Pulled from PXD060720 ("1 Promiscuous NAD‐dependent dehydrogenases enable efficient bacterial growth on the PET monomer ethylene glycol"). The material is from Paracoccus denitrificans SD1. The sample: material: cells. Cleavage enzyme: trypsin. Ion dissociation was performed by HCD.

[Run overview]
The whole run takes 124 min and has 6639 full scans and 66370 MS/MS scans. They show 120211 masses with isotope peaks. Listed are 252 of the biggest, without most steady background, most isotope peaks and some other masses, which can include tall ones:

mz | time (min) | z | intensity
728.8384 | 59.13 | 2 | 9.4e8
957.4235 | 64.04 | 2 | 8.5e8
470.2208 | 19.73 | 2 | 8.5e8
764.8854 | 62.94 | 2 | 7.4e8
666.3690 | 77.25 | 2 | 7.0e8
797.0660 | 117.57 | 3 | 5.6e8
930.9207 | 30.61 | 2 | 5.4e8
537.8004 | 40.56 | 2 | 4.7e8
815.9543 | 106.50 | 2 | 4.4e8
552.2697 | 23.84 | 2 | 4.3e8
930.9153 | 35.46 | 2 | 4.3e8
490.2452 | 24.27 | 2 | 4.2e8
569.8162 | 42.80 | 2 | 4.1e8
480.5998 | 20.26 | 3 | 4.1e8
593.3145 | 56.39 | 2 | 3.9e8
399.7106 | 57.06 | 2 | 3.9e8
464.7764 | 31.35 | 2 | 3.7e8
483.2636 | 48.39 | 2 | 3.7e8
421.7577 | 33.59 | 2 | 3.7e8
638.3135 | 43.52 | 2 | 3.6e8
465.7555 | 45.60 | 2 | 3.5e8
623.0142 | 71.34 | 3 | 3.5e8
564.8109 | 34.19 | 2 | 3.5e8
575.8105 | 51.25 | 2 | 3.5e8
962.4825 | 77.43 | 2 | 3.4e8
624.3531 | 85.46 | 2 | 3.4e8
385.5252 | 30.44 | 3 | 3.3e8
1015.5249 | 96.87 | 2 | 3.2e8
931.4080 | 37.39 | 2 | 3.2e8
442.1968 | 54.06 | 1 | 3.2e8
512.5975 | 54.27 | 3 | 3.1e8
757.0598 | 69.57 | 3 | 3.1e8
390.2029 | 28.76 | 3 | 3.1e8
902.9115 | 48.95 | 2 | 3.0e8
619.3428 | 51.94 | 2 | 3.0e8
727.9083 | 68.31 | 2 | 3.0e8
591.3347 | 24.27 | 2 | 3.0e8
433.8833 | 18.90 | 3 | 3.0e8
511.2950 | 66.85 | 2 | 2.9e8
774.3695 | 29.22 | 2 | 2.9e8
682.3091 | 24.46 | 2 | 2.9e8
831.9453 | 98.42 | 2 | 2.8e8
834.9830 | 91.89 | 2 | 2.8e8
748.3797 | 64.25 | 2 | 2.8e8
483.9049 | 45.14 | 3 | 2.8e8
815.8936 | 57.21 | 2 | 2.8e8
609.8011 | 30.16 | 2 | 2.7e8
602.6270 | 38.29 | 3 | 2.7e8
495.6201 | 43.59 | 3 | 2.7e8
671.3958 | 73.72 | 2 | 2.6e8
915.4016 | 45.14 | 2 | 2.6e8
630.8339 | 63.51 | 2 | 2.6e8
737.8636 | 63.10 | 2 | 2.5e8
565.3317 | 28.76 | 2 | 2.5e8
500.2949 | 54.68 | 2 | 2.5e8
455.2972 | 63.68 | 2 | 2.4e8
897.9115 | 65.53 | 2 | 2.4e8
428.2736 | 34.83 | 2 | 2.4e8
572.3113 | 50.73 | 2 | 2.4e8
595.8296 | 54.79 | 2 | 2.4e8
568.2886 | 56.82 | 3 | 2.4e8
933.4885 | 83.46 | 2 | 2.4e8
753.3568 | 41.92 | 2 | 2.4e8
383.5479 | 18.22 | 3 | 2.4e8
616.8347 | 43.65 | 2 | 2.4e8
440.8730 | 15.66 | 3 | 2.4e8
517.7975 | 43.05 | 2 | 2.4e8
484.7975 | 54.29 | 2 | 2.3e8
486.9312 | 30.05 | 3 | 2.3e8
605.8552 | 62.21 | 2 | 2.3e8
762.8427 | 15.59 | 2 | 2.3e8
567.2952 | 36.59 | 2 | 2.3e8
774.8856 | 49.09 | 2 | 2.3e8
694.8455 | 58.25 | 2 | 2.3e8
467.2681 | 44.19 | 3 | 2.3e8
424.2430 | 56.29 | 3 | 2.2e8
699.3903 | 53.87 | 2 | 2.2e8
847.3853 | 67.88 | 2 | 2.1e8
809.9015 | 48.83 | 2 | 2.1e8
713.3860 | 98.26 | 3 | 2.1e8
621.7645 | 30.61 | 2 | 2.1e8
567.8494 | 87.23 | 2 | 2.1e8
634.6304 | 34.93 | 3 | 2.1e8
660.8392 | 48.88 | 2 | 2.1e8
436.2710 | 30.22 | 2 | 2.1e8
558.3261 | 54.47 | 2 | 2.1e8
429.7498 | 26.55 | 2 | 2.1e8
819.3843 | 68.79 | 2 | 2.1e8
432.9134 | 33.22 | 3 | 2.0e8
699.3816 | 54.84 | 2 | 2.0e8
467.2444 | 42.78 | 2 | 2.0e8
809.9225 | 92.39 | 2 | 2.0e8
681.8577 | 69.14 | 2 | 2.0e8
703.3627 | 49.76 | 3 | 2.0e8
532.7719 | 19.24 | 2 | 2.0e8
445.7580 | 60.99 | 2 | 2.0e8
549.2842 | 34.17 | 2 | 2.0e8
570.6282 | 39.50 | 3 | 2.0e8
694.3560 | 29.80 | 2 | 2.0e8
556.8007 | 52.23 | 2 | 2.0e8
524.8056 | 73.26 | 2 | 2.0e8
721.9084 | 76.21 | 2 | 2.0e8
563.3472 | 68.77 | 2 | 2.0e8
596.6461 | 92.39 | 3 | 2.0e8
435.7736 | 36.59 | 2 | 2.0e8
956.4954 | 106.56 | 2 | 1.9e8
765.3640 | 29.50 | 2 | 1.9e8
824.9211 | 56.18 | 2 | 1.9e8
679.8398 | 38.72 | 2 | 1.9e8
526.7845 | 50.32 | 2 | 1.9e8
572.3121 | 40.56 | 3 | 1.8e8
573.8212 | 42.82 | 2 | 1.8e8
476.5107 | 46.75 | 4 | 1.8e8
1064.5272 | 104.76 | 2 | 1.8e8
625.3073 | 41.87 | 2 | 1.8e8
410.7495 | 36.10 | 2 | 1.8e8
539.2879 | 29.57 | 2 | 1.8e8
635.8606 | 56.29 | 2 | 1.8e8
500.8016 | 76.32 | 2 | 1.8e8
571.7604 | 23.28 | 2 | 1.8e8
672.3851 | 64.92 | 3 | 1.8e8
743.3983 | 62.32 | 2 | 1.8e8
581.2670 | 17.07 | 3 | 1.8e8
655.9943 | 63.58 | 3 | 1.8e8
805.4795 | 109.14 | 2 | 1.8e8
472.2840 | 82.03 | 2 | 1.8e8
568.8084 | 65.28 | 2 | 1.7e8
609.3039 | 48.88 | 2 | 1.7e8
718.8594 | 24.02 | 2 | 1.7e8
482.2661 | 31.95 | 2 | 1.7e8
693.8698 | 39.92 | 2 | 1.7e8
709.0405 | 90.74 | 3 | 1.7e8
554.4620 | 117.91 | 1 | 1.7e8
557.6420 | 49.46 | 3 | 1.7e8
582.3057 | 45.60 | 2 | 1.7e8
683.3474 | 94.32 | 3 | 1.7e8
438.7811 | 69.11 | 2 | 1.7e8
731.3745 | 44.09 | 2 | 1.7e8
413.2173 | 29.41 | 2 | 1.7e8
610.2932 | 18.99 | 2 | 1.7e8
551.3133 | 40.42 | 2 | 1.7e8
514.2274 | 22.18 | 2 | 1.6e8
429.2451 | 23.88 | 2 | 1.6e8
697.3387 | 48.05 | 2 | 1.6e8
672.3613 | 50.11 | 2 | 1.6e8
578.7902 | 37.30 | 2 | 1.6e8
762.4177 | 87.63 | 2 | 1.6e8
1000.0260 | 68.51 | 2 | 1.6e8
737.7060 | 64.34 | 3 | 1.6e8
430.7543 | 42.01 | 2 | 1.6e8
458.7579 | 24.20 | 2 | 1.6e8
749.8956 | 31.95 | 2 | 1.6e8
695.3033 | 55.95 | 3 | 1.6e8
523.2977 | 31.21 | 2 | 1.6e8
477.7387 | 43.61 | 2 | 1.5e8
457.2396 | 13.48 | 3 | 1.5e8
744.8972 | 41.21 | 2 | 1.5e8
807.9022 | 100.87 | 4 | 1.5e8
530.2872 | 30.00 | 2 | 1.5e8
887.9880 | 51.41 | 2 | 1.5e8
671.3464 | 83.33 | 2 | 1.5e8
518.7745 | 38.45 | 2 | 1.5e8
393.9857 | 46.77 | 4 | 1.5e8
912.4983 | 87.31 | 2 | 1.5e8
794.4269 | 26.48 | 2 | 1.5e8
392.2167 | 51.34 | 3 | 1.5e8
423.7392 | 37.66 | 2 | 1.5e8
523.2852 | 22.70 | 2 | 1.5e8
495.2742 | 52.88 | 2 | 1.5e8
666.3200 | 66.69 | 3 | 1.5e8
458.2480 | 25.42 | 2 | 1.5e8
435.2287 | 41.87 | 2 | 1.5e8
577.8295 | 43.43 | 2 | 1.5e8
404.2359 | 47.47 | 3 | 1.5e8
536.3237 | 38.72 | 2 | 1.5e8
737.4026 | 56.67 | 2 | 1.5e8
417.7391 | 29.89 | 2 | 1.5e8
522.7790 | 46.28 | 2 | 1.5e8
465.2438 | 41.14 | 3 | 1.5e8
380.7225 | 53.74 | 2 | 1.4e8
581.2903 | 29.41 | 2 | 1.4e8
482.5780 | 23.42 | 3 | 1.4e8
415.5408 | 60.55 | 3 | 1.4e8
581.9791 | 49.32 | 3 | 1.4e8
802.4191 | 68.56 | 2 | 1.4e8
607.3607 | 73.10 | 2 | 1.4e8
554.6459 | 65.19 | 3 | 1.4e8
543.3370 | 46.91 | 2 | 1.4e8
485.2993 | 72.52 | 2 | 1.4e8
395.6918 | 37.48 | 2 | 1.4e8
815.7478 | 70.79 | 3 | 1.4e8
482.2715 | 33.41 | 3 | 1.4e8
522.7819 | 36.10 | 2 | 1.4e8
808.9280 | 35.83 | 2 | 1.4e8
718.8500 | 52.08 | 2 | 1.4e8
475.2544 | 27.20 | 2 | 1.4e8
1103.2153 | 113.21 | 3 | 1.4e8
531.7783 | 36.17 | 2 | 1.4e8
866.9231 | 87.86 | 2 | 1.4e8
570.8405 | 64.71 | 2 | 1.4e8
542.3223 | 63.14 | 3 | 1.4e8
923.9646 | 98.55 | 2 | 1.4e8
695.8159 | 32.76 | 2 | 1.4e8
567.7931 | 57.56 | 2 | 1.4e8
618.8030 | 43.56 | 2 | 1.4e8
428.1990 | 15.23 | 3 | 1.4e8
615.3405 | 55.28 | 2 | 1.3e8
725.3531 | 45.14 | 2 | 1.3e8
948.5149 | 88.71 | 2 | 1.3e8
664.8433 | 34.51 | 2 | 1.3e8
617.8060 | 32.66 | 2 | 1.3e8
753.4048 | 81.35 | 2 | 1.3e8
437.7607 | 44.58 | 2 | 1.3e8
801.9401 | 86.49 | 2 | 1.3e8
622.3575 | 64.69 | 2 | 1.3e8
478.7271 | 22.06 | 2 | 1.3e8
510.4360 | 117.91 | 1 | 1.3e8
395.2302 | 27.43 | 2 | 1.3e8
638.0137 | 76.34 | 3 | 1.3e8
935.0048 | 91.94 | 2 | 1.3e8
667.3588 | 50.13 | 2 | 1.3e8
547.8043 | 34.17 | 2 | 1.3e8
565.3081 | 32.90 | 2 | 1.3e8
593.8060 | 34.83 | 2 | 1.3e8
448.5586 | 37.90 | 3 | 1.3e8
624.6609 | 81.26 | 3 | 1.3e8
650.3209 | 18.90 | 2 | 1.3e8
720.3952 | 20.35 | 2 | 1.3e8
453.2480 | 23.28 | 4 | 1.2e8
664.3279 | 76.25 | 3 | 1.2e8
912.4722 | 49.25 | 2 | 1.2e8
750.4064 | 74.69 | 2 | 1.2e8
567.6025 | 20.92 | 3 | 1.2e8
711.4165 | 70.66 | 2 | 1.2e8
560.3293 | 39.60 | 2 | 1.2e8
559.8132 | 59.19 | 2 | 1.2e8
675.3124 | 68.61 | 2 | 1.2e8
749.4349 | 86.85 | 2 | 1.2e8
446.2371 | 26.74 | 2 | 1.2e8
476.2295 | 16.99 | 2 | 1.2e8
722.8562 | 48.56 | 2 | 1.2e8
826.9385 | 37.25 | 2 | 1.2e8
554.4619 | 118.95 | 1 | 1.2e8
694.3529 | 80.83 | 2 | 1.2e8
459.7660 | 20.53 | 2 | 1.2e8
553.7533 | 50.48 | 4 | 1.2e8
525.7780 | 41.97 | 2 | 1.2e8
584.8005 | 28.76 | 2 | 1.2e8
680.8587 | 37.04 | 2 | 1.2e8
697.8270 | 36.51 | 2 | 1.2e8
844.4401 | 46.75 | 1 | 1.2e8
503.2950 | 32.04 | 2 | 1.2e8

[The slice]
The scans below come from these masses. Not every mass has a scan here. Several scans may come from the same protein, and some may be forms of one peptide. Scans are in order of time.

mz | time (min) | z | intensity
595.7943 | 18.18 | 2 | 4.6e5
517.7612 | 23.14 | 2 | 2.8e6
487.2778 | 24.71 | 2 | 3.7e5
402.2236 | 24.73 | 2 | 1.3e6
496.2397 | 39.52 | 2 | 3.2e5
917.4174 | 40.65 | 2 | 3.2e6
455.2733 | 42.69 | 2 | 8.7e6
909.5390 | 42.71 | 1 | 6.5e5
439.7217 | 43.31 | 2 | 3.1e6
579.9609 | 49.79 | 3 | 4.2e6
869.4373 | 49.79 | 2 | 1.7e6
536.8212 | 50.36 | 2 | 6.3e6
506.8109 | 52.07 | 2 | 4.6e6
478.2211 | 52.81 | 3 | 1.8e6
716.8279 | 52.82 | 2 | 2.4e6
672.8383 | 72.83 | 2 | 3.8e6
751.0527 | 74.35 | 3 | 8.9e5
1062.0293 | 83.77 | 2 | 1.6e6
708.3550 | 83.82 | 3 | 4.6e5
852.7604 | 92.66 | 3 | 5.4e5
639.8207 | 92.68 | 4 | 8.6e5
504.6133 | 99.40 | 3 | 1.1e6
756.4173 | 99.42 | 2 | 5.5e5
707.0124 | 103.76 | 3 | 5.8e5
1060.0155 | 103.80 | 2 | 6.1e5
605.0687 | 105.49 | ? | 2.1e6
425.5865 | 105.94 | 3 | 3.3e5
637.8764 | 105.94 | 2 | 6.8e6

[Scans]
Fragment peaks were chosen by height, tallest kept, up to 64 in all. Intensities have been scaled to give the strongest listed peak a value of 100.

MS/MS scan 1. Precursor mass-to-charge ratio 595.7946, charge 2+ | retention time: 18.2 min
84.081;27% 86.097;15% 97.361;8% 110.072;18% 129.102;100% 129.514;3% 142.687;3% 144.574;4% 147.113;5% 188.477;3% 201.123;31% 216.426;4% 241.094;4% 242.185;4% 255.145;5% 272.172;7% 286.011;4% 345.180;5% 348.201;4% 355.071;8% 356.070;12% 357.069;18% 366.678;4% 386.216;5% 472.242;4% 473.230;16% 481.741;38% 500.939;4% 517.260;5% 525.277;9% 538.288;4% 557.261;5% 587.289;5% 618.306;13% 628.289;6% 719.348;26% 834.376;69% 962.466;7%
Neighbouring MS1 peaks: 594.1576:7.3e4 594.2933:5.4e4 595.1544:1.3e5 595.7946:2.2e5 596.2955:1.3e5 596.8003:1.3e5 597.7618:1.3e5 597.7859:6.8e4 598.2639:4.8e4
Fragment assignments:
272.172	y2
386.216	y3
517.260	y4
618.306	y5
719.348	y6
834.376	y7
962.466	y8
481.741	y8++
538.288	y9++
472.242	b4
255.145	y2-NH3
473.230	y8-NH3++
201.123	a2
587.289	parent-NH3++
242.185	internal LK
345.180	internal KDT
84.081	imm(K-NH3)
86.097	imm(L/I)
ID: DLKDTTMNPR 99%

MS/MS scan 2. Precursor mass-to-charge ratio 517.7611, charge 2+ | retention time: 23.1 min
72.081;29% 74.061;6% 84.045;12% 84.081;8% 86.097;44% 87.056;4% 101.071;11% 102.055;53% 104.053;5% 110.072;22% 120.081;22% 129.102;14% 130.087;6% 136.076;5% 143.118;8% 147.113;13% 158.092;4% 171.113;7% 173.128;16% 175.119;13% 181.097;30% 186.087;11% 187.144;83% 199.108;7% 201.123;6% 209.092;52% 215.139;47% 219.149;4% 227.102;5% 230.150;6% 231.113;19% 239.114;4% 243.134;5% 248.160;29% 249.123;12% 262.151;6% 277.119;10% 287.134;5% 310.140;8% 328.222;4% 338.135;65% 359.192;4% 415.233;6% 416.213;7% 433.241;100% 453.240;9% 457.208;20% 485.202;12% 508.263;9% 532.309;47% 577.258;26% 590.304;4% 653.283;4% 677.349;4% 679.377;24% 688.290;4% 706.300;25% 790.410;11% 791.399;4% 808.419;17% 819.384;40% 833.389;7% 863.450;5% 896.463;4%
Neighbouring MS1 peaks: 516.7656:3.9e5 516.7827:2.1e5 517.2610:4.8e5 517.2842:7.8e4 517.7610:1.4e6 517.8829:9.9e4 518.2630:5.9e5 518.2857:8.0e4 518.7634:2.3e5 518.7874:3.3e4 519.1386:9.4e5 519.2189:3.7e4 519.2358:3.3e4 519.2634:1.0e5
Fragment assignments:
147.113	y1
248.160	y2
433.241	y4
532.309	y5
679.377	y6
808.419	y7
453.240	y8++
227.102	b2
129.102	y1-H2O
130.087	y1-NH3
230.150	y2-H2O
359.192	y3-NH3
415.233	y4-H2O
416.213	y4-NH3
790.410	y7-H2O
791.399	y7-NH3
209.092	b2-H2O
338.135	b3-H2O
485.202	b4-H2O
102.055	a1
199.108	a2
158.092	internal GQ-CO
186.087	internal GQ
249.123	internal EF-CO
277.119	internal EF
287.134	internal GQT
72.081	imm(V)
74.061	imm(T)
84.045	imm(E-H2O)
84.081	imm(K-NH3)
101.071	imm(Q)
120.081	imm(F)
ID: EPEFVGQTK 99%
Apparently also in the isolation window: TLLEGEESR (2+), giving y1 175.119, b2 215.139, y2 262.151, b3 328.222, y5 577.258, y6 706.300, y7 819.384

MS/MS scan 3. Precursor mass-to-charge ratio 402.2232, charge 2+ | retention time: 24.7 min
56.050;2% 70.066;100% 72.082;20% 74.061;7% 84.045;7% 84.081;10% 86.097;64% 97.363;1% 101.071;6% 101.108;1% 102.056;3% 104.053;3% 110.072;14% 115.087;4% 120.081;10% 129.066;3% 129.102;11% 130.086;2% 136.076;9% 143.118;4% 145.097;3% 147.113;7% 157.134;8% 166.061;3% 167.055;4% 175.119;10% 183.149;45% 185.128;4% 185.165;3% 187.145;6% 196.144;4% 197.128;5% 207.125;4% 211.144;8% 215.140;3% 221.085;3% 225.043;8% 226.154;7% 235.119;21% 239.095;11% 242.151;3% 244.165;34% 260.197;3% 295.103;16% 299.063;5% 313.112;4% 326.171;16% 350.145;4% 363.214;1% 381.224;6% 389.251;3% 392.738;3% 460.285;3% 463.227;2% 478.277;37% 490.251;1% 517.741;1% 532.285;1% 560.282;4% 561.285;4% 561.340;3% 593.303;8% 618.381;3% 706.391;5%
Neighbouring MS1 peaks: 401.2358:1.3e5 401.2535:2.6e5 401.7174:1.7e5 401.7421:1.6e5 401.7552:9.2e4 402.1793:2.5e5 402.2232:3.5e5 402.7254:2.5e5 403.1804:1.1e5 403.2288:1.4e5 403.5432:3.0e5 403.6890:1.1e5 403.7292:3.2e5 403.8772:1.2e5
Fragment assignments:
147.113	y1
244.165	y2
381.224	y3
478.277	y4
593.303	y5
706.391	y6
211.144	b2
326.171	b3
560.282	b5
129.102	y1-H2O
130.086	y1-NH3
226.154	y2-H2O
363.214	y3-H2O
183.149	a2
532.285	a5
207.125	internal PH-CO
235.119	internal PH
350.145	internal DPH
463.227	internal IDPH
70.066	imm(P)
84.081	imm(K-NH3)
86.097	imm(L/I)
101.108	imm(K)
110.072	imm(H)
ID: PIDPHPK 99%

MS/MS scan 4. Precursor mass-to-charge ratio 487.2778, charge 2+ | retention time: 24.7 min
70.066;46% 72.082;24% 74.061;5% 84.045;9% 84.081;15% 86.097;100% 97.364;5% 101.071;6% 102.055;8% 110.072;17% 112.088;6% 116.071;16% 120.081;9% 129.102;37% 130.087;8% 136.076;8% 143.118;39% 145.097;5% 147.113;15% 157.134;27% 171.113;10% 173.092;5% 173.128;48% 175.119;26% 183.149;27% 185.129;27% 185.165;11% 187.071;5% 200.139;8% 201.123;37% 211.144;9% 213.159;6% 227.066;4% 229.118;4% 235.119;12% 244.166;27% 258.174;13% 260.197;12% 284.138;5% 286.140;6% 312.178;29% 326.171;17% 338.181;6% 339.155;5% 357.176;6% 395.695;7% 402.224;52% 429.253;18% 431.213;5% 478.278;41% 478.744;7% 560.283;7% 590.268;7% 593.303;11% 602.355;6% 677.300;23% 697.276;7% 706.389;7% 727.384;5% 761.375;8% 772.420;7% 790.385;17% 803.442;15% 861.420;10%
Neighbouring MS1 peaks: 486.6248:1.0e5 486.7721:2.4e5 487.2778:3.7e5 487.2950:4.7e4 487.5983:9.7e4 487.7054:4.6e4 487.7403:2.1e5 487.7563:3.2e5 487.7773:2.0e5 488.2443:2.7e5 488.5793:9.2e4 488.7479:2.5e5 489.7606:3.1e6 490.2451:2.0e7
Compared with scan 3, this peptide measures about 170.11 Da heavier. Shared peaks include scan 3's y1, y2, y4, y5 and y6.
Fragment assignments:
147.113	y1
244.166	y2
478.278	y4
593.303	y5
706.389	y6
803.442	y7
402.224	y7++
171.113	b2
129.102	y1-H2O
130.087	y1-NH3
143.118	a2
326.171	internal PID
560.283	internal PIDPH
70.066	imm(P)
84.081	imm(K-NH3)
86.097	imm(L/I)
110.072	imm(H)
ID: GIPIDPHPK 99%

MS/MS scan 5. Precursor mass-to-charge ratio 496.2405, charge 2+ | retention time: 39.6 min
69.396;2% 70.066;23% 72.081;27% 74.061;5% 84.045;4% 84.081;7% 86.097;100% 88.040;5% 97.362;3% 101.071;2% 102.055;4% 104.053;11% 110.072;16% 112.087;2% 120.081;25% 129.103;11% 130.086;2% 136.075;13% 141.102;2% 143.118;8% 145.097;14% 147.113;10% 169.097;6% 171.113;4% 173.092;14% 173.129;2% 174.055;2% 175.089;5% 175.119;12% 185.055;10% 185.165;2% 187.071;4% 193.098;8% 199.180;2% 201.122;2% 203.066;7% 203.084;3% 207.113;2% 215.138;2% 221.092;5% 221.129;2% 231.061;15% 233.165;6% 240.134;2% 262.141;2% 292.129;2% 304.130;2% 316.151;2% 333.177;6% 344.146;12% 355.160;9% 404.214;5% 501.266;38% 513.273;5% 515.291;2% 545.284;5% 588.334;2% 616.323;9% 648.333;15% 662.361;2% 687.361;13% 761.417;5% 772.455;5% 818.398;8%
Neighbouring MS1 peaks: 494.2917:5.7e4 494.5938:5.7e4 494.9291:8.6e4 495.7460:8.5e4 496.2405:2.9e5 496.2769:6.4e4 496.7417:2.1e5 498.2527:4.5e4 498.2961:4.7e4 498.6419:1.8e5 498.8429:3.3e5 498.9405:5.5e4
Fragment assignments:
147.113	y1
262.141	y2
333.177	y3
404.214	y4
501.266	y5
648.333	y6
761.417	y7
231.061	b2
344.146	b3
129.103	y1-H2O
130.086	y1-NH3
88.040	a1
203.066	a2
316.151	a3
141.102	internal PA-CO
169.097	internal PA
187.071	internal AD
240.134	internal PAA
355.160	internal PAAD
70.066	imm(P)
84.081	imm(K-NH3)
86.097	imm(L/I)
120.081	imm(F)
ID: DDLFPAADK 99%

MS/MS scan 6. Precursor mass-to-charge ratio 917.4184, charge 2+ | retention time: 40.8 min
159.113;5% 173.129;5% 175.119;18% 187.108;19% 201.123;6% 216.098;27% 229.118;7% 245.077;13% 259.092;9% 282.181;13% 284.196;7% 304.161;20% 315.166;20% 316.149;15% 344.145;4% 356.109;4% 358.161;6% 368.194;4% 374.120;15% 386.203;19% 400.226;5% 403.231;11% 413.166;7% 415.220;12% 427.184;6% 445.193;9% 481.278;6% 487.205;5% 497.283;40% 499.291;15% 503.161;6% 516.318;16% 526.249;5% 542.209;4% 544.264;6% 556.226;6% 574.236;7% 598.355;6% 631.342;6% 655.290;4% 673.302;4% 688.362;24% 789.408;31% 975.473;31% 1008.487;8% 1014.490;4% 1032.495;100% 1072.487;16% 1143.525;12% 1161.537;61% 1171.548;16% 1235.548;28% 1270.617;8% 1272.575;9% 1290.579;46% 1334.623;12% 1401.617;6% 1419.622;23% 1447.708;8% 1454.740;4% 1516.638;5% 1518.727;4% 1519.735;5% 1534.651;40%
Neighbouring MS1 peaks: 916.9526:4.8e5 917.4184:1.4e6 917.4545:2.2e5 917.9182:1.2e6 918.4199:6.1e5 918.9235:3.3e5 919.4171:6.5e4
Fragment assignments:
175.119	y1
304.161	y2
403.231	y3
516.318	y4
631.342	y5
688.362	y6
789.408	y7
975.473	y9
1032.495	y10
1161.537	y11
1290.579	y12
1419.622	y13
1534.651	y14
187.108	b2
415.220	b4
544.264	b5
673.302	b6
386.203	y3-NH3
499.291	y4-NH3
1014.490	y10-H2O
1143.525	y11-H2O
1272.575	y12-H2O
1401.617	y13-H2O
1516.638	y14-H2O
282.181	b3-H2O
526.249	b5-H2O
655.290	b6-H2O
159.113	a2
173.129	internal SI-CO
201.123	internal SI
229.118	internal ID
245.077	internal DE
259.092	internal EE
316.149	internal SID
356.109	internal DEE-H2O
358.161	internal IDE
374.120	internal DEE
445.193	internal SIDE
487.205	internal IDEE
503.161	internal DEEE
ID: VSIDEEEGGETGDLVER 99%
Apparently also in the isolation window: SQVALVYGQM[Oxidation]NEPPGAR (2+), giving b2 216.098, b3 315.166, y5 497.283, b6 598.355, y10 1072.487, y11 1235.548, y12 1334.623, y13 1447.708, y14 1518.727

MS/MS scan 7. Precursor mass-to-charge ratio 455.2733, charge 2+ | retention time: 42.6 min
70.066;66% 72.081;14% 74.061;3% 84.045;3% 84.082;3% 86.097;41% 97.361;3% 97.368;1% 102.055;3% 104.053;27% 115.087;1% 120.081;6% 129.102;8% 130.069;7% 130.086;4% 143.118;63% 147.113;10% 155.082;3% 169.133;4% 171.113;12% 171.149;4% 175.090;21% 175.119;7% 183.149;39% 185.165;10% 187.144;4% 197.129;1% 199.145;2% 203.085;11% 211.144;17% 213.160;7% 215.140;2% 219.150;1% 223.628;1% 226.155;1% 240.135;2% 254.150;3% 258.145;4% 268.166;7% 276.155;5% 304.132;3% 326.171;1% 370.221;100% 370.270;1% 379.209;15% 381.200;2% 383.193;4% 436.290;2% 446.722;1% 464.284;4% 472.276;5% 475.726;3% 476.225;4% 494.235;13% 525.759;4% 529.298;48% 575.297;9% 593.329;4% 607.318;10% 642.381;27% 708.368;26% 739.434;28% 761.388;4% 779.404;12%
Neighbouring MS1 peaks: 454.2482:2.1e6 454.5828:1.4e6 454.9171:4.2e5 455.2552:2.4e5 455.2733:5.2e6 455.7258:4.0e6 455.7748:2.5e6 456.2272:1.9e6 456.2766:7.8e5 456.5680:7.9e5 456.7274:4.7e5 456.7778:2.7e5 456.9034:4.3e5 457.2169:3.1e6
Fragment assignments:
147.113	y1
276.155	y2
472.276	y4
529.298	y5
642.381	y6
739.434	y7
370.221	y7++
171.113	b2
268.166	b3
129.102	y1-H2O
130.086	y1-NH3
258.145	y2-H2O
143.118	a2
155.082	internal GP
169.133	internal PV-CO
183.149	internal LP-CO
197.129	internal PV
211.144	internal LP
254.150	internal GPV
326.171	internal PVE
383.193	internal GPVE
464.284	internal PLGPV
593.329	internal PLGPVE
70.066	imm(P)
72.081	imm(V)
84.045	imm(E-H2O)
84.082	imm(K-NH3)
86.097	imm(L/I)
102.055	imm(E)
ID: GLPLGPVEK 99%

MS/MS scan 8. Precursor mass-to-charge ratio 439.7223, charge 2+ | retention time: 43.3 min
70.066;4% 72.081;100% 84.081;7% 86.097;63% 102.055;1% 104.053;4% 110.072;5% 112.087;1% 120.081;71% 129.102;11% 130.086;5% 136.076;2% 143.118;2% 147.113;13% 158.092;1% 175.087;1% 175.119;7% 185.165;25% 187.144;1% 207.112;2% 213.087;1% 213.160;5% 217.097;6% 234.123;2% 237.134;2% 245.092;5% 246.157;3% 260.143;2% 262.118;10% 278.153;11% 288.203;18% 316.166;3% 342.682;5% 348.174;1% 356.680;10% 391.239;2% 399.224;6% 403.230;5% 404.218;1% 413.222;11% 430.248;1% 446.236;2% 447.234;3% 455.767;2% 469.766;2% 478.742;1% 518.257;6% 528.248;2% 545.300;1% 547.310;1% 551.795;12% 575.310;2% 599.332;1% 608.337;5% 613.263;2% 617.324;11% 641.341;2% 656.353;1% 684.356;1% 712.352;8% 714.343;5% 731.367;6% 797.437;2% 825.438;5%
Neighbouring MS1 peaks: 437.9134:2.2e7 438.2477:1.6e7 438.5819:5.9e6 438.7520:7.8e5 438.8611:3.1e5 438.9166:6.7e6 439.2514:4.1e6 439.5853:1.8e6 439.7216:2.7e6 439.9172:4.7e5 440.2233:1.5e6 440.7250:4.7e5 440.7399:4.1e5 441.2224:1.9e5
Fragment assignments:
175.119	y1
288.203	y2
403.230	y3
518.257	y4
617.324	y5
731.367	y6
262.118	b2
158.092	y1-NH3
714.343	y6-NH3
245.092	b2-NH3
234.123	a2
72.081	imm(V)
86.097	imm(L/I)
112.087	imm(R-NH3)
120.081	imm(F)
ID: FNVDDLR 99%

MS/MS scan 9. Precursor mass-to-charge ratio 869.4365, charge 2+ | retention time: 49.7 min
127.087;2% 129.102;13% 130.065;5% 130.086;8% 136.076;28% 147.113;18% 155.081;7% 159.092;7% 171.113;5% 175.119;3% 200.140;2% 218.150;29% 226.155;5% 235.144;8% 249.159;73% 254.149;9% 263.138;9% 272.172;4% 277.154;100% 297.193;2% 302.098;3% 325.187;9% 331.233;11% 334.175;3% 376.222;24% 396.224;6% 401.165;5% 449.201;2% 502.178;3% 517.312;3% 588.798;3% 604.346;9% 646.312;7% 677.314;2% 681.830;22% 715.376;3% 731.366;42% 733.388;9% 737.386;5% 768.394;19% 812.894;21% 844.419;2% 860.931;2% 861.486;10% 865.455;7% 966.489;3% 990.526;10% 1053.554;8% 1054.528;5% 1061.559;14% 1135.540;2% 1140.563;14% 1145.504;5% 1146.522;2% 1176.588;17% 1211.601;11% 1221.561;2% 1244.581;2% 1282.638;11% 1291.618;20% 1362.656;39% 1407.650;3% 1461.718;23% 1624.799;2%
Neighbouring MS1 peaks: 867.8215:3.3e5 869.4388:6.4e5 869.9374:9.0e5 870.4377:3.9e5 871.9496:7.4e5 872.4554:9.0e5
Fragment assignments:
147.113	y1
218.150	y2
331.233	y3
517.312	y4
604.346	y5
733.388	y6
861.486	y7
990.526	y8
1061.559	y9
1176.588	y10
588.798	y10++
1291.618	y11
646.312	y11++
1362.656	y12
681.830	y12++
1461.718	y13
731.366	y13++
1624.799	y14
812.894	y14++
277.154	b2
376.222	b3
677.314	b6
1221.561	b11
1407.650	b12
129.102	y1-H2O
130.086	y1-NH3
200.140	y2-H2O
715.376	y6-H2O
249.159	a2
860.931	parent-NH3++
171.113	internal VA
235.144	internal YV-CO
263.138	internal YV
302.098	internal ADD
334.175	internal YVA
401.165	internal VADD
449.201	internal YVAD
136.076	imm(Y)
159.092	imm(W)
ID: IYVADDAEKESWLAK 99%

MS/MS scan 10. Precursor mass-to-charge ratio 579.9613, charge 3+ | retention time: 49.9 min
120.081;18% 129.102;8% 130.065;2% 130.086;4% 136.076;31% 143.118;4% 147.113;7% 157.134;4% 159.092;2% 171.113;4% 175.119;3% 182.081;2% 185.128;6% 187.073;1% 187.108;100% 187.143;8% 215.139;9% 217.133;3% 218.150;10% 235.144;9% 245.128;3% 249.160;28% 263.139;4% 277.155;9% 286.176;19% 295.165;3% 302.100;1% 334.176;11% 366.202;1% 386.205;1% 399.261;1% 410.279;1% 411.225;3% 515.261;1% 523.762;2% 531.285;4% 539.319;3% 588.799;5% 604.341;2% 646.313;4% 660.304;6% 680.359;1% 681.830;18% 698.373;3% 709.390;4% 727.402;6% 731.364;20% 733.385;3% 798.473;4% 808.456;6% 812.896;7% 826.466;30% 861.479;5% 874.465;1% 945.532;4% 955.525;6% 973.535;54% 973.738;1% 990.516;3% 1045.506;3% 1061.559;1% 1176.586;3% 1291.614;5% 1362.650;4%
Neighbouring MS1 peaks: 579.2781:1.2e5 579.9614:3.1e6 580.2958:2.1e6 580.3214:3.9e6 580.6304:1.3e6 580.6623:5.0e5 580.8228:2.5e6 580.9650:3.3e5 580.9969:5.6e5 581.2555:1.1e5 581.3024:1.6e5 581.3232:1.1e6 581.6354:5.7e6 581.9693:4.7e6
The same neutral mass as scan 9, at another charge and at about the same time. The peaks in common include that scan's y10, y10++, y11, y11++, y12, y12++, y13++ and y14++.
Fragment assignments:
147.113	y1
218.150	y2
604.341	y5
733.385	y6
861.479	y7
990.516	y8
1061.559	y9
531.285	y9++
1176.586	y10
588.799	y10++
1291.614	y11
646.313	y11++
1362.650	y12
681.830	y12++
731.364	y13++
812.896	y14++
277.155	b2
129.102	y1-H2O
130.086	y1-NH3
249.160	a2
302.100	internal ADD
334.176	internal YVA
136.076	imm(Y)
159.092	imm(W)
ID: IYVADDAEKESWLAK 99%

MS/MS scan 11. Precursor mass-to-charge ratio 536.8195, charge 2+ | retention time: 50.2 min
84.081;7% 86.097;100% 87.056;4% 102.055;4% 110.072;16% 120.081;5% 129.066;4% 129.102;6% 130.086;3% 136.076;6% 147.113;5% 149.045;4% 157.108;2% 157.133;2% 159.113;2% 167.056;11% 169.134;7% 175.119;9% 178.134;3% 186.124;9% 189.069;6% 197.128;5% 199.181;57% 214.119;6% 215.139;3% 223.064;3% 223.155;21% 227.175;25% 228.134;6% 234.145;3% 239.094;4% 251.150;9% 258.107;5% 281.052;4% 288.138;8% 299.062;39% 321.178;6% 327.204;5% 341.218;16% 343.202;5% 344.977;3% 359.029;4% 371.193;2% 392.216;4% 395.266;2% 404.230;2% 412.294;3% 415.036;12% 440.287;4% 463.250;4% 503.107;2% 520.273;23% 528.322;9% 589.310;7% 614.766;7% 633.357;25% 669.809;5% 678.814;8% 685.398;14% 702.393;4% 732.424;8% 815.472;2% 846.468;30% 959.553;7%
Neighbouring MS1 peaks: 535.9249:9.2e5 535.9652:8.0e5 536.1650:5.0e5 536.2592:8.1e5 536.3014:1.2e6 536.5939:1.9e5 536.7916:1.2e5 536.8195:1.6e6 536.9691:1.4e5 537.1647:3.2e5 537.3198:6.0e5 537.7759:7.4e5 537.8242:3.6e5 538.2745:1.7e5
Fragment assignments:
147.113	y1
234.145	y2
321.178	y3
392.216	y4
463.250	y5
520.273	y6
633.357	y7
732.424	y8
846.468	y9
959.553	y10
227.175	b2
341.218	b3
440.287	b4
129.102	y1-H2O
130.086	y1-NH3
199.181	a2
412.294	a4
186.124	internal NV-CO
214.119	internal NV
228.134	internal LN
327.204	internal LNV
84.081	imm(K-NH3)
86.097	imm(L/I)
87.056	imm(N)
ID: ILNVLGAASSK 99%
Apparently also in the isolation window: AGELIGQWAK (2+), giving b2 129.066, b3 258.107, b4 371.193, y3 404.230, y5 589.310, y6 702.393, y7 815.472

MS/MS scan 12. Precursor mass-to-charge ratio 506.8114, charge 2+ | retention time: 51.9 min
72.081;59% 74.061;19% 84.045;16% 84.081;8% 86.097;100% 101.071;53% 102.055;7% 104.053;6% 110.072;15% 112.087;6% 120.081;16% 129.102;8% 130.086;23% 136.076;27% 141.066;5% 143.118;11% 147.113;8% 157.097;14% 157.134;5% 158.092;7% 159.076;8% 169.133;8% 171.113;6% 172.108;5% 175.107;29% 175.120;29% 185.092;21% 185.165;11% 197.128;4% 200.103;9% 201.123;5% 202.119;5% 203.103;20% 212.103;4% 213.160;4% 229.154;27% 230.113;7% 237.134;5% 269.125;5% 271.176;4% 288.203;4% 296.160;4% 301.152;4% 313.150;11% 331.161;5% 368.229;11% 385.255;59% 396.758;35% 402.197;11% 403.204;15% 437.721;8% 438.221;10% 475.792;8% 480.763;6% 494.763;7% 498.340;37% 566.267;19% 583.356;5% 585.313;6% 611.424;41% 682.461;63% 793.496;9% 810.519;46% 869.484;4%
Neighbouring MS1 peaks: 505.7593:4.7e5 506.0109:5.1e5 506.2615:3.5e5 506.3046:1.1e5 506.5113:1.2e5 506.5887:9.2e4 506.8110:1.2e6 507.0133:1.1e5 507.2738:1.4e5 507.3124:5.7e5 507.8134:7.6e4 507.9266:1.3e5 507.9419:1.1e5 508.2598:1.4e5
Fragment assignments:
175.120	y1
288.203	y2
385.255	y3
498.340	y4
611.424	y5
682.461	y6
810.519	y7
203.103	b2
331.161	b3
402.197	b4
158.092	y1-NH3
271.176	y2-NH3
368.229	y3-NH3
793.496	y7-NH3
185.092	b2-H2O
313.150	b3-H2O
74.061	a1
175.107	a2
172.108	internal QA-CO
200.103	internal QA
202.119	internal TQ-CO
212.103	internal TQ-H2O
230.113	internal TQ
301.152	internal TQA
84.045	imm(Q-NH3)
86.097	imm(L/I)
101.071	imm(Q)
112.087	imm(R-NH3)
ID: TTQALLPLR 99%

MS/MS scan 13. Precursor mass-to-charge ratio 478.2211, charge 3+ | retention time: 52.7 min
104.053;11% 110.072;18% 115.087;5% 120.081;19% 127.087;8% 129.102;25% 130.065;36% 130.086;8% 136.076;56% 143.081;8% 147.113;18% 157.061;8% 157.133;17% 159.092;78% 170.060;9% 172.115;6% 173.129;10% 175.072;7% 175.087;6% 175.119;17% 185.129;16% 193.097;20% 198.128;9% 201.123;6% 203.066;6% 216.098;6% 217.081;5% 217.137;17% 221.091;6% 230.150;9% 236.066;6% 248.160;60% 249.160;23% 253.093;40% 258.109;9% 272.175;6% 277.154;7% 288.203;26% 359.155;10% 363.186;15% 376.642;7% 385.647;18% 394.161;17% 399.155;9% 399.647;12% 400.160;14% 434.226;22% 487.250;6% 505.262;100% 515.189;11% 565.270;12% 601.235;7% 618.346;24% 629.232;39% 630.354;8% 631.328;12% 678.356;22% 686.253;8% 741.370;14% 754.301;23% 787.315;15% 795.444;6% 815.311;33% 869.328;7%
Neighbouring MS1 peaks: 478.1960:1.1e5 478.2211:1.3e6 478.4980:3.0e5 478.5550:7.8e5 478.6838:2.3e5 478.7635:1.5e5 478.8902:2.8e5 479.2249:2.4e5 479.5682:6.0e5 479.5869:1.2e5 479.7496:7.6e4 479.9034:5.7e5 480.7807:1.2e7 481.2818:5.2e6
Fragment assignments:
147.113	y1
248.160	y2
363.186	y3
434.226	y4
505.262	y5
618.346	y6
253.093	b2
400.160	b3
515.189	b4
629.232	b5
815.311	b6
129.102	y1-H2O
130.086	y1-NH3
230.150	y2-H2O
487.250	y5-H2O
399.155	b6-H2O++
399.647	b6-NH3++
601.235	a5
787.315	a6
115.087	internal AA-CO
143.081	internal AA
157.133	internal LA-CO
185.129	internal LA
217.081	internal DT
258.109	internal AAD
359.155	internal AADT
110.072	imm(H)
120.081	imm(F)
159.092	imm(W)
ID: DHFDNWLAADTK 99%

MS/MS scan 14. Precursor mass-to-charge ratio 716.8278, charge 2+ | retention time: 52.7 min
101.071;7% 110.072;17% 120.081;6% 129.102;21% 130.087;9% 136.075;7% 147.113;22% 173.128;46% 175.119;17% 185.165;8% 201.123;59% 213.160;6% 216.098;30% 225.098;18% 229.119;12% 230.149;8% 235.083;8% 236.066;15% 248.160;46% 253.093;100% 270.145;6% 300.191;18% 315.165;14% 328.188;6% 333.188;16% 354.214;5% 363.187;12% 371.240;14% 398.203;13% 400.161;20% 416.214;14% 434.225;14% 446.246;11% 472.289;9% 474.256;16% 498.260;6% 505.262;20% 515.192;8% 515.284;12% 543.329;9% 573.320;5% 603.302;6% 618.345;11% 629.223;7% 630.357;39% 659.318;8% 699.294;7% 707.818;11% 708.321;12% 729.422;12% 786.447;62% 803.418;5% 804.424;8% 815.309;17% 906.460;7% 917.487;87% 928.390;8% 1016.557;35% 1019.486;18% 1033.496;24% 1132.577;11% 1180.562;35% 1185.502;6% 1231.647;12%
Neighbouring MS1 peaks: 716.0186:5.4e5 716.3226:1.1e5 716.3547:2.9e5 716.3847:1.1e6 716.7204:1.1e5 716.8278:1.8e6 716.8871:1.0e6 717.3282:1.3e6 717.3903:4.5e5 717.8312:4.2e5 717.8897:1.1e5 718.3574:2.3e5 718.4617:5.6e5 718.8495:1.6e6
The same neutral mass as scan 13, at another charge and at about the same time. Recurring here: that scan's b4, b6, y1, y2, y3, y4, y5 and y6.
Fragment assignments:
147.113	y1
248.160	y2
363.187	y3
434.225	y4
505.262	y5
618.345	y6
804.424	y7
1033.496	y9
1180.562	y10
659.318	y11++
253.093	b2
400.161	b3
515.192	b4
815.309	b6
928.390	b7
1185.502	b10
129.102	y1-H2O
130.087	y1-NH3
230.149	y2-H2O
416.214	y4-H2O
235.083	b2-H2O
225.098	a2
707.818	parent-H2O++
708.321	parent-NH3++
110.072	imm(H)
120.081	imm(F)
ID: DHFDNWLAADTK 99%
Apparently also in the isolation window: SLSQVMGVSATPVR (2+), giving y1 175.119, b2 201.123, y3 371.240, y4 472.289, b5 515.284, y5 543.329, y6 630.357, y7 729.422, y8 786.447, y9 917.487, y10 1016.557, y12 1231.647

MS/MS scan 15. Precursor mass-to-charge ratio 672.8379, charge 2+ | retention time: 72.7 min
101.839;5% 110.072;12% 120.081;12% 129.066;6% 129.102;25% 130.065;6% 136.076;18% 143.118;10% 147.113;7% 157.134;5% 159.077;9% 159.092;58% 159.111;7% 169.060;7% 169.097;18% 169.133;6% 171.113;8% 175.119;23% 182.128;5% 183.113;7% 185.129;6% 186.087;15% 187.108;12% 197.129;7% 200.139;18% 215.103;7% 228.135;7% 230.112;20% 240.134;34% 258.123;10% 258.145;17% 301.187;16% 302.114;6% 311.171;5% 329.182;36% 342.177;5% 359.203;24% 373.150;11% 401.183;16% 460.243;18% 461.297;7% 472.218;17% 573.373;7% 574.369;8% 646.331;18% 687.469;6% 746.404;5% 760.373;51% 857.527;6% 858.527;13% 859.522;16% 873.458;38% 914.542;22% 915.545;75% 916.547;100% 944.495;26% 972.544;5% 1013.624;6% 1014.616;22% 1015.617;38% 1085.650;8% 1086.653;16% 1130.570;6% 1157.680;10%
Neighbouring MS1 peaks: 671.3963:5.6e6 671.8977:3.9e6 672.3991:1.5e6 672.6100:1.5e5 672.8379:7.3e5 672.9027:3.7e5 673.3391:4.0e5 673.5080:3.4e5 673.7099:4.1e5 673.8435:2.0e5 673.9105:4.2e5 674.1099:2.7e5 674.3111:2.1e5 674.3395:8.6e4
Fragment assignments:
175.119	y1
359.203	y3
646.331	y5
760.373	y6
873.458	y7
944.495	y8
1130.570	y9
215.103	b2
401.183	b3
472.218	b4
342.177	y3-NH3
187.108	a2
373.150	internal DWA
159.092	imm(W)
ID: VDWAINWTPSR 99%
Apparently also in the isolation window: VSAAVGGNLLTALR (2+), giving b3 258.145, b4 329.182, y5 573.373, y9 914.542

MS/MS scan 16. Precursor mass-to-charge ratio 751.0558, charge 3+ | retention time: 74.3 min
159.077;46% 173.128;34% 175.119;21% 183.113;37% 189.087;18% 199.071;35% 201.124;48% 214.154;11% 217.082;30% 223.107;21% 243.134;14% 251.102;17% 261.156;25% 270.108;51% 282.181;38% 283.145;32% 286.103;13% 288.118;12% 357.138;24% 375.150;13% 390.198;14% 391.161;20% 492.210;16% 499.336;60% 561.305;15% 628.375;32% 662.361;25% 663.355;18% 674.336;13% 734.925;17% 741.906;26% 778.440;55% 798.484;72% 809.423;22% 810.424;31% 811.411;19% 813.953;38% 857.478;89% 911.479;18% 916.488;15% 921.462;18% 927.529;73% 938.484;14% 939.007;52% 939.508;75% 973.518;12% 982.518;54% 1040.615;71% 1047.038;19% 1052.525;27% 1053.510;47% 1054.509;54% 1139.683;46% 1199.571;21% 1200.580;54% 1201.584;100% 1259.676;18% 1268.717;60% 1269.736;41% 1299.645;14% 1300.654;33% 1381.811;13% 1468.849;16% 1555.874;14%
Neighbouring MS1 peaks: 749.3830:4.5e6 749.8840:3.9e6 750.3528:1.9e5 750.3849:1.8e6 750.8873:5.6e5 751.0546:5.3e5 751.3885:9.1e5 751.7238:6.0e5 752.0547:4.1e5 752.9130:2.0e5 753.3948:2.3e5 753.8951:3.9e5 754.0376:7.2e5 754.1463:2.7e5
Fragment assignments:
499.336	y4
628.375	y5
798.484	y7
927.529	y8
1040.615	y9
1139.683	y10
1268.717	y11
1381.811	y12
1468.849	y13
734.925	y13++
1555.874	y14
778.440	y14++
813.953	y15++
857.478	y16++
939.007	y17++
982.518	y18++
1047.038	y19++
159.077	b2
288.118	b3
375.150	b4
973.518	y18-H2O++
270.108	b3-H2O
357.138	b4-H2O
173.128	internal SI-CO
183.113	internal SI-H2O
189.087	internal SE-CO
199.071	internal SE-H2O
201.124	internal SI
217.082	internal SE
223.107	internal SY-CO
243.134	internal IE
251.102	internal SY
939.508	y17++ iso1
ID: ASESYSASSIEVLEGLEPVRK 99%

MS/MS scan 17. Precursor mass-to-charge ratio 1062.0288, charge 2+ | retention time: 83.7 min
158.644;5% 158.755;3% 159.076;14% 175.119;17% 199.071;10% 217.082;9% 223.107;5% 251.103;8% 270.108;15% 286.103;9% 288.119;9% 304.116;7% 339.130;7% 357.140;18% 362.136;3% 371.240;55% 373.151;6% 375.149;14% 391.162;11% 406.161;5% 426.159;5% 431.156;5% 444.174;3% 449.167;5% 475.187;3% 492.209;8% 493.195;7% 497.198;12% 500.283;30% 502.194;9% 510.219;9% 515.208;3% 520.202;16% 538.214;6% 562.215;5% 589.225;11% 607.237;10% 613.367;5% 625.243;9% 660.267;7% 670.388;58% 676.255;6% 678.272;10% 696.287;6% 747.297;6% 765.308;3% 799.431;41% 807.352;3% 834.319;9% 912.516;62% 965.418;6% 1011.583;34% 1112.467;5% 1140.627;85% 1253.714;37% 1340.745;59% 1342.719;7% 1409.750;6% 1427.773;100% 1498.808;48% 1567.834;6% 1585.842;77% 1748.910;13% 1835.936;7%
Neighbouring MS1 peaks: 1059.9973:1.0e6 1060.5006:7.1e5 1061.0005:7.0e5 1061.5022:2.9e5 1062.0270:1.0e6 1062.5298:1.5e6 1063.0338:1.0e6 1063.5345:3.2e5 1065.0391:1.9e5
Compared with scan 16, the neutral mass is about 128.10 Da lighter. Recurring here: scan 16's b2, b3 and b4. Moved by the same mass: scan 16's y4 to 371.240 (y3 here), y5 to 500.283 (y4 here), y7 to 670.388 (y6 here), y8 to 799.431 (y7 here), y9 to 912.516 (y8 here).
Fragment assignments:
175.119	y1
371.240	y3
500.283	y4
613.367	y5
670.388	y6
799.431	y7
912.516	y8
1011.583	y9
1140.627	y10
1253.714	y11
1340.745	y12
1427.773	y13
1498.808	y14
1585.842	y15
1748.910	y16
1835.936	y17
159.076	b2
288.119	b3
375.149	b4
538.214	b5
625.243	b6
696.287	b7
1112.467	b11
1567.834	y15-H2O
270.108	b3-H2O
357.140	b4-H2O
520.202	b5-H2O
607.237	b6-H2O
678.272	b7-H2O
765.308	b8-H2O
965.418	b10-H2O
510.219	a5
199.071	internal SE-H2O
217.082	internal SE
223.107	internal SY-CO
251.103	internal SY
286.103	internal SES-H2O
304.116	internal SES
ID: ASESYSASSIEVLEGLEPVR 99%

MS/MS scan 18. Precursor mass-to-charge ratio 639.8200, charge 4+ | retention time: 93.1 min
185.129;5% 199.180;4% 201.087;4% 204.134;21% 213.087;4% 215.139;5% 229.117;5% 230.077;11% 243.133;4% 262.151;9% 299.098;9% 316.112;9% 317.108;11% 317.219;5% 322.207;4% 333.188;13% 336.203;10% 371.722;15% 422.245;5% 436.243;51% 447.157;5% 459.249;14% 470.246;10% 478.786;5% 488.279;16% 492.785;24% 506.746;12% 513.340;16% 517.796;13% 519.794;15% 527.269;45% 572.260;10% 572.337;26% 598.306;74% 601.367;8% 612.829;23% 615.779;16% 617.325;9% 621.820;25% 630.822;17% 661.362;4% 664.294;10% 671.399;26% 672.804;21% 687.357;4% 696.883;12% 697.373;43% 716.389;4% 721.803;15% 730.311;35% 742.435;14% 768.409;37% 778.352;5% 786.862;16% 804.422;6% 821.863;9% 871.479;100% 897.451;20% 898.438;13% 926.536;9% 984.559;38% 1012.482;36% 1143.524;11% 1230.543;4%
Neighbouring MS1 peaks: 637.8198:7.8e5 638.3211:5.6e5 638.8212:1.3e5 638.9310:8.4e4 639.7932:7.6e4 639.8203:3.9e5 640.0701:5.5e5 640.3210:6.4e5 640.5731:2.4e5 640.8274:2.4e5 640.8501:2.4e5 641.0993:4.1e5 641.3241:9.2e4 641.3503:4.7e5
Fragment assignments:
262.151	y2
333.188	y3
470.246	y4
527.269	y5
598.306	y6
697.373	y7
768.409	y8
897.451	y9
1012.482	y10
506.746	y10++
1143.524	y11
572.260	y11++
1230.543	y12
615.779	y12++
672.804	y13++
730.311	y14++
786.862	y15++
185.129	b2
459.249	b4
572.337	b5
671.399	b6
336.203	b6++
742.435	b7
371.722	b7++
871.479	b8
436.243	b8++
984.559	b9
492.785	b9++
664.294	y13-NH3++
721.803	y14-NH3++
778.352	y15-NH3++
201.087	internal AE
215.139	internal EI-CO
229.117	internal LD
230.077	internal DN
243.133	internal EI
299.098	internal DNS-H2O
316.112	internal DEA
317.108	internal DNS
447.157	internal MDEA
ID: ALHHLVAEILDNSMDEAVAGHASR 99%

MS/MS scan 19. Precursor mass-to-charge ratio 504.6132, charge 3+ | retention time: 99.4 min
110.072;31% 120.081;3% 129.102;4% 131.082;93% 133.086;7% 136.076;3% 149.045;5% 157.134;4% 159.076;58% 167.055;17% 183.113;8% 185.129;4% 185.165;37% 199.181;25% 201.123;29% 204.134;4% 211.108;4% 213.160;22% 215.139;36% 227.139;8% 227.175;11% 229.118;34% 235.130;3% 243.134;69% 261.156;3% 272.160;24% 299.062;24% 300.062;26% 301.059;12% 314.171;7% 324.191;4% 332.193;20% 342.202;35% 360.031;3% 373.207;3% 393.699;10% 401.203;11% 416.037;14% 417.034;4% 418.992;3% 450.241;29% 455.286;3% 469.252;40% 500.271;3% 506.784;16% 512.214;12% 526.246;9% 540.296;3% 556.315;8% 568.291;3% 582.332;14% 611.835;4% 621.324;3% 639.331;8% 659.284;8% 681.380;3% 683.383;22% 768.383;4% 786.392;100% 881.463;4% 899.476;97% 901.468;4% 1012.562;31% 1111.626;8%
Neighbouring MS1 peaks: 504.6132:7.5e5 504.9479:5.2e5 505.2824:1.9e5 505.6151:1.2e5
Fragment assignments:
204.134	y2
261.156	y3
131.082	y3++
332.193	y4
469.252	y5
235.130	y5++
582.332	y6
683.383	y7
786.392	y8
393.699	y8++
899.476	y9
450.241	y9++
1012.562	y10
506.784	y10++
1111.626	y11
556.315	y11++
159.076	b2
272.160	b3
401.203	b4
500.271	b5
129.102	y1-H2O
768.383	y8-H2O
881.463	y9-H2O
611.835	y12-H2O++
373.207	a4
157.134	internal AL-CO
185.129	internal AL
185.165	internal VI-CO
199.181	internal IL-CO
201.123	internal EV-CO
211.108	internal EV-H2O
213.160	internal VI
215.139	internal TL
227.175	internal IL
229.118	internal EV
243.134	internal LE
314.171	internal ALE
324.191	internal LEV-H2O
342.202	internal LEV
455.286	internal LEVI
110.072	imm(H)
ID: SALEVILCTLHAGGK 90%

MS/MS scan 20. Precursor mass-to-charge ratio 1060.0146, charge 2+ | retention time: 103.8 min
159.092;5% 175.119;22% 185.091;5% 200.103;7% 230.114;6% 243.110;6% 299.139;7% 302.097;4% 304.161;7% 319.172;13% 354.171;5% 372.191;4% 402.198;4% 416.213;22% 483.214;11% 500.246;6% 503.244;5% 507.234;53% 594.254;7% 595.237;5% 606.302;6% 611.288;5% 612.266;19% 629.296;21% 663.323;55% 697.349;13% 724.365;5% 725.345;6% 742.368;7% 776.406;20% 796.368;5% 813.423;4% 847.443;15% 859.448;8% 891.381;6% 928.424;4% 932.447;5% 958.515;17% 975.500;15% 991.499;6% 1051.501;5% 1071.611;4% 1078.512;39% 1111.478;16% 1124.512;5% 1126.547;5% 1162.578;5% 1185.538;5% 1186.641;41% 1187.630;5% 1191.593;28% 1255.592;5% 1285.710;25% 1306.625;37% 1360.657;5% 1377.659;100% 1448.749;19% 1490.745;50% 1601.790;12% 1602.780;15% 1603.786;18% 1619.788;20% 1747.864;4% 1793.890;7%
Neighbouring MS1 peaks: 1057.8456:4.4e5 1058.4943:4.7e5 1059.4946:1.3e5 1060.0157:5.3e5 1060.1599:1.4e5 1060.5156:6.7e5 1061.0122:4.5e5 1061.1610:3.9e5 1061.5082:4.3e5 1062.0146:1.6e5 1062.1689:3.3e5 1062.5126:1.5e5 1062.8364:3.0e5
Fragment assignments:
175.119	y1
319.172	y3
507.234	y5
606.302	y6
663.323	y7
776.406	y8
847.443	y9
975.500	y10
1078.512	y11
1191.593	y12
1306.625	y13
1377.659	y14
1490.745	y15
1619.788	y16
1747.864	y17
372.191	b4
500.246	b5
629.296	b6
742.368	b7
928.424	b9
1601.790	y16-H2O
1602.780	y16-NH3
483.214	b5-NH3
612.266	b6-NH3
724.365	b7-H2O
725.345	b7-NH3
1051.501	parent-NH3++
200.103	internal QA
243.110	internal NQ
1603.786	y16-NH3 iso1
ID: LGSNQEIADLCQALGVGMGSR 90%

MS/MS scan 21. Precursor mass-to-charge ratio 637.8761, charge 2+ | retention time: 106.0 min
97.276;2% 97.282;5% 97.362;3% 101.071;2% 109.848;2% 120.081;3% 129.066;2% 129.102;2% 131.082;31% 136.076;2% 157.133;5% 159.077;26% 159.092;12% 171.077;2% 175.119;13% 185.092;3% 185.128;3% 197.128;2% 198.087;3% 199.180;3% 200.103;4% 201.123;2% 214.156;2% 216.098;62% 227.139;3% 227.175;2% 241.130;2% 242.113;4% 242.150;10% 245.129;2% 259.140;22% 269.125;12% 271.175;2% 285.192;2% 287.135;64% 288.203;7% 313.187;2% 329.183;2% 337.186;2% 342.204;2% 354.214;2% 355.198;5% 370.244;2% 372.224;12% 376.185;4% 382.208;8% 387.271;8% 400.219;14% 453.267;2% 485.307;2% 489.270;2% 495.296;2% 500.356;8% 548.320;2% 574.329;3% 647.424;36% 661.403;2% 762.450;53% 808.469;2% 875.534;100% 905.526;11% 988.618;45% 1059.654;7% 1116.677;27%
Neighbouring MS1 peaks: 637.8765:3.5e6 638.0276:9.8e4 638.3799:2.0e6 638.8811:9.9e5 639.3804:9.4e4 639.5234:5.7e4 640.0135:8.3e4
Fragment assignments:
175.119	y1
288.203	y2
387.271	y3
500.356	y4
647.424	y5
762.450	y6
875.534	y7
988.618	y8
1059.654	y9
1116.677	y10
159.077	b2
216.098	b3
287.135	b4
400.219	b5
271.175	y2-NH3
370.244	y3-NH3
198.087	b3-H2O
269.125	b4-H2O
382.208	b5-H2O
495.296	b6-H2O
131.082	a2
259.140	a4
372.224	a5
101.071	internal AG-CO
129.066	internal AG
157.133	internal AI-CO
185.128	internal AI
199.180	internal IL-CO
200.103	internal AGA
227.175	internal IL
242.150	internal GAI
313.187	internal AGAI
342.204	internal ILD
376.185	internal LDF
489.270	internal ILDF
120.081	imm(F)
ID: SAGAILDFLVLR 99%

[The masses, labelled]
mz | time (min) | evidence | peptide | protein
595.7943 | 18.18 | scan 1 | DLKDTTMNPR | parE
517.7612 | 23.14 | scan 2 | EPEFVGQTK | parE
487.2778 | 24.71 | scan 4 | GIPIDPHPK | parE
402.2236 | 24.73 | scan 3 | PIDPHPK | parE
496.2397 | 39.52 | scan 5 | DDLFPAADK | parE
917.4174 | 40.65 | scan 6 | VSIDEEEGGETGDLVER | parE
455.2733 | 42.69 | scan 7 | GLPLGPVEK | parE
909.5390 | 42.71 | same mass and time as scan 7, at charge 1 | GLPLGPVEK | parE
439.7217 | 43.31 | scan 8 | FNVDDLR | parE
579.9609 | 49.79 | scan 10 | IYVADDAEKESWLAK | parE
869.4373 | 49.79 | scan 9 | IYVADDAEKESWLAK | parE
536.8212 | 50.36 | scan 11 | ILNVLGAASSK | parE
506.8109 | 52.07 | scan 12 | TTQALLPLR | parE
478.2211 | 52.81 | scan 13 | DHFDNWLAADTK | parE
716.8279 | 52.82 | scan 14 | DHFDNWLAADTK | parE
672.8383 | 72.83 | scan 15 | VDWAINWTPSR | parE
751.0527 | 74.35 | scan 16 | ASESYSASSIEVLEGLEPVRK | parE
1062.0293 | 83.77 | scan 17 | ASESYSASSIEVLEGLEPVR | parE
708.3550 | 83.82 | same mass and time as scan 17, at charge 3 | ASESYSASSIEVLEGLEPVR | parE
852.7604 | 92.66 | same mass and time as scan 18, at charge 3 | ALHHLVAEILDNSMDEAVAGHASR | parE
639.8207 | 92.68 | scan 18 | ALHHLVAEILDNSMDEAVAGHASR | parE
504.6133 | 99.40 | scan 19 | SALEVILCTLHAGGK | parE
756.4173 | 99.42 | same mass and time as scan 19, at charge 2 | SALEVILCTLHAGGK | parE
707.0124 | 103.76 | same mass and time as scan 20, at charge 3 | LGSNQEIADLCQALGVGMGSR | parE
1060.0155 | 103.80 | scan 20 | LGSNQEIADLCQALGVGMGSR | parE
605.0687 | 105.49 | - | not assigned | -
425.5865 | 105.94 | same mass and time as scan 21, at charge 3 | SAGAILDFLVLR | parE
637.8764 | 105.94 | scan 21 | SAGAILDFLVLR | parE

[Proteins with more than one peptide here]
- Scans 1, 2, 3, 4, 5, 6, 7, 8, 9, 10, 11, 12, 13, 14, 15, 16, 17, 18, 19, 20 and 21: 19 peptides of DNA topoisomerase 4 subunit B (parE, A1B339). These scans cover residues 3-32, 45-68, 87-95, 100-114, 159-167, 272-282, 347-355, 373-396, 456-464, 467-505, 560-574, 597-606 and 613-629 of its 656 residues.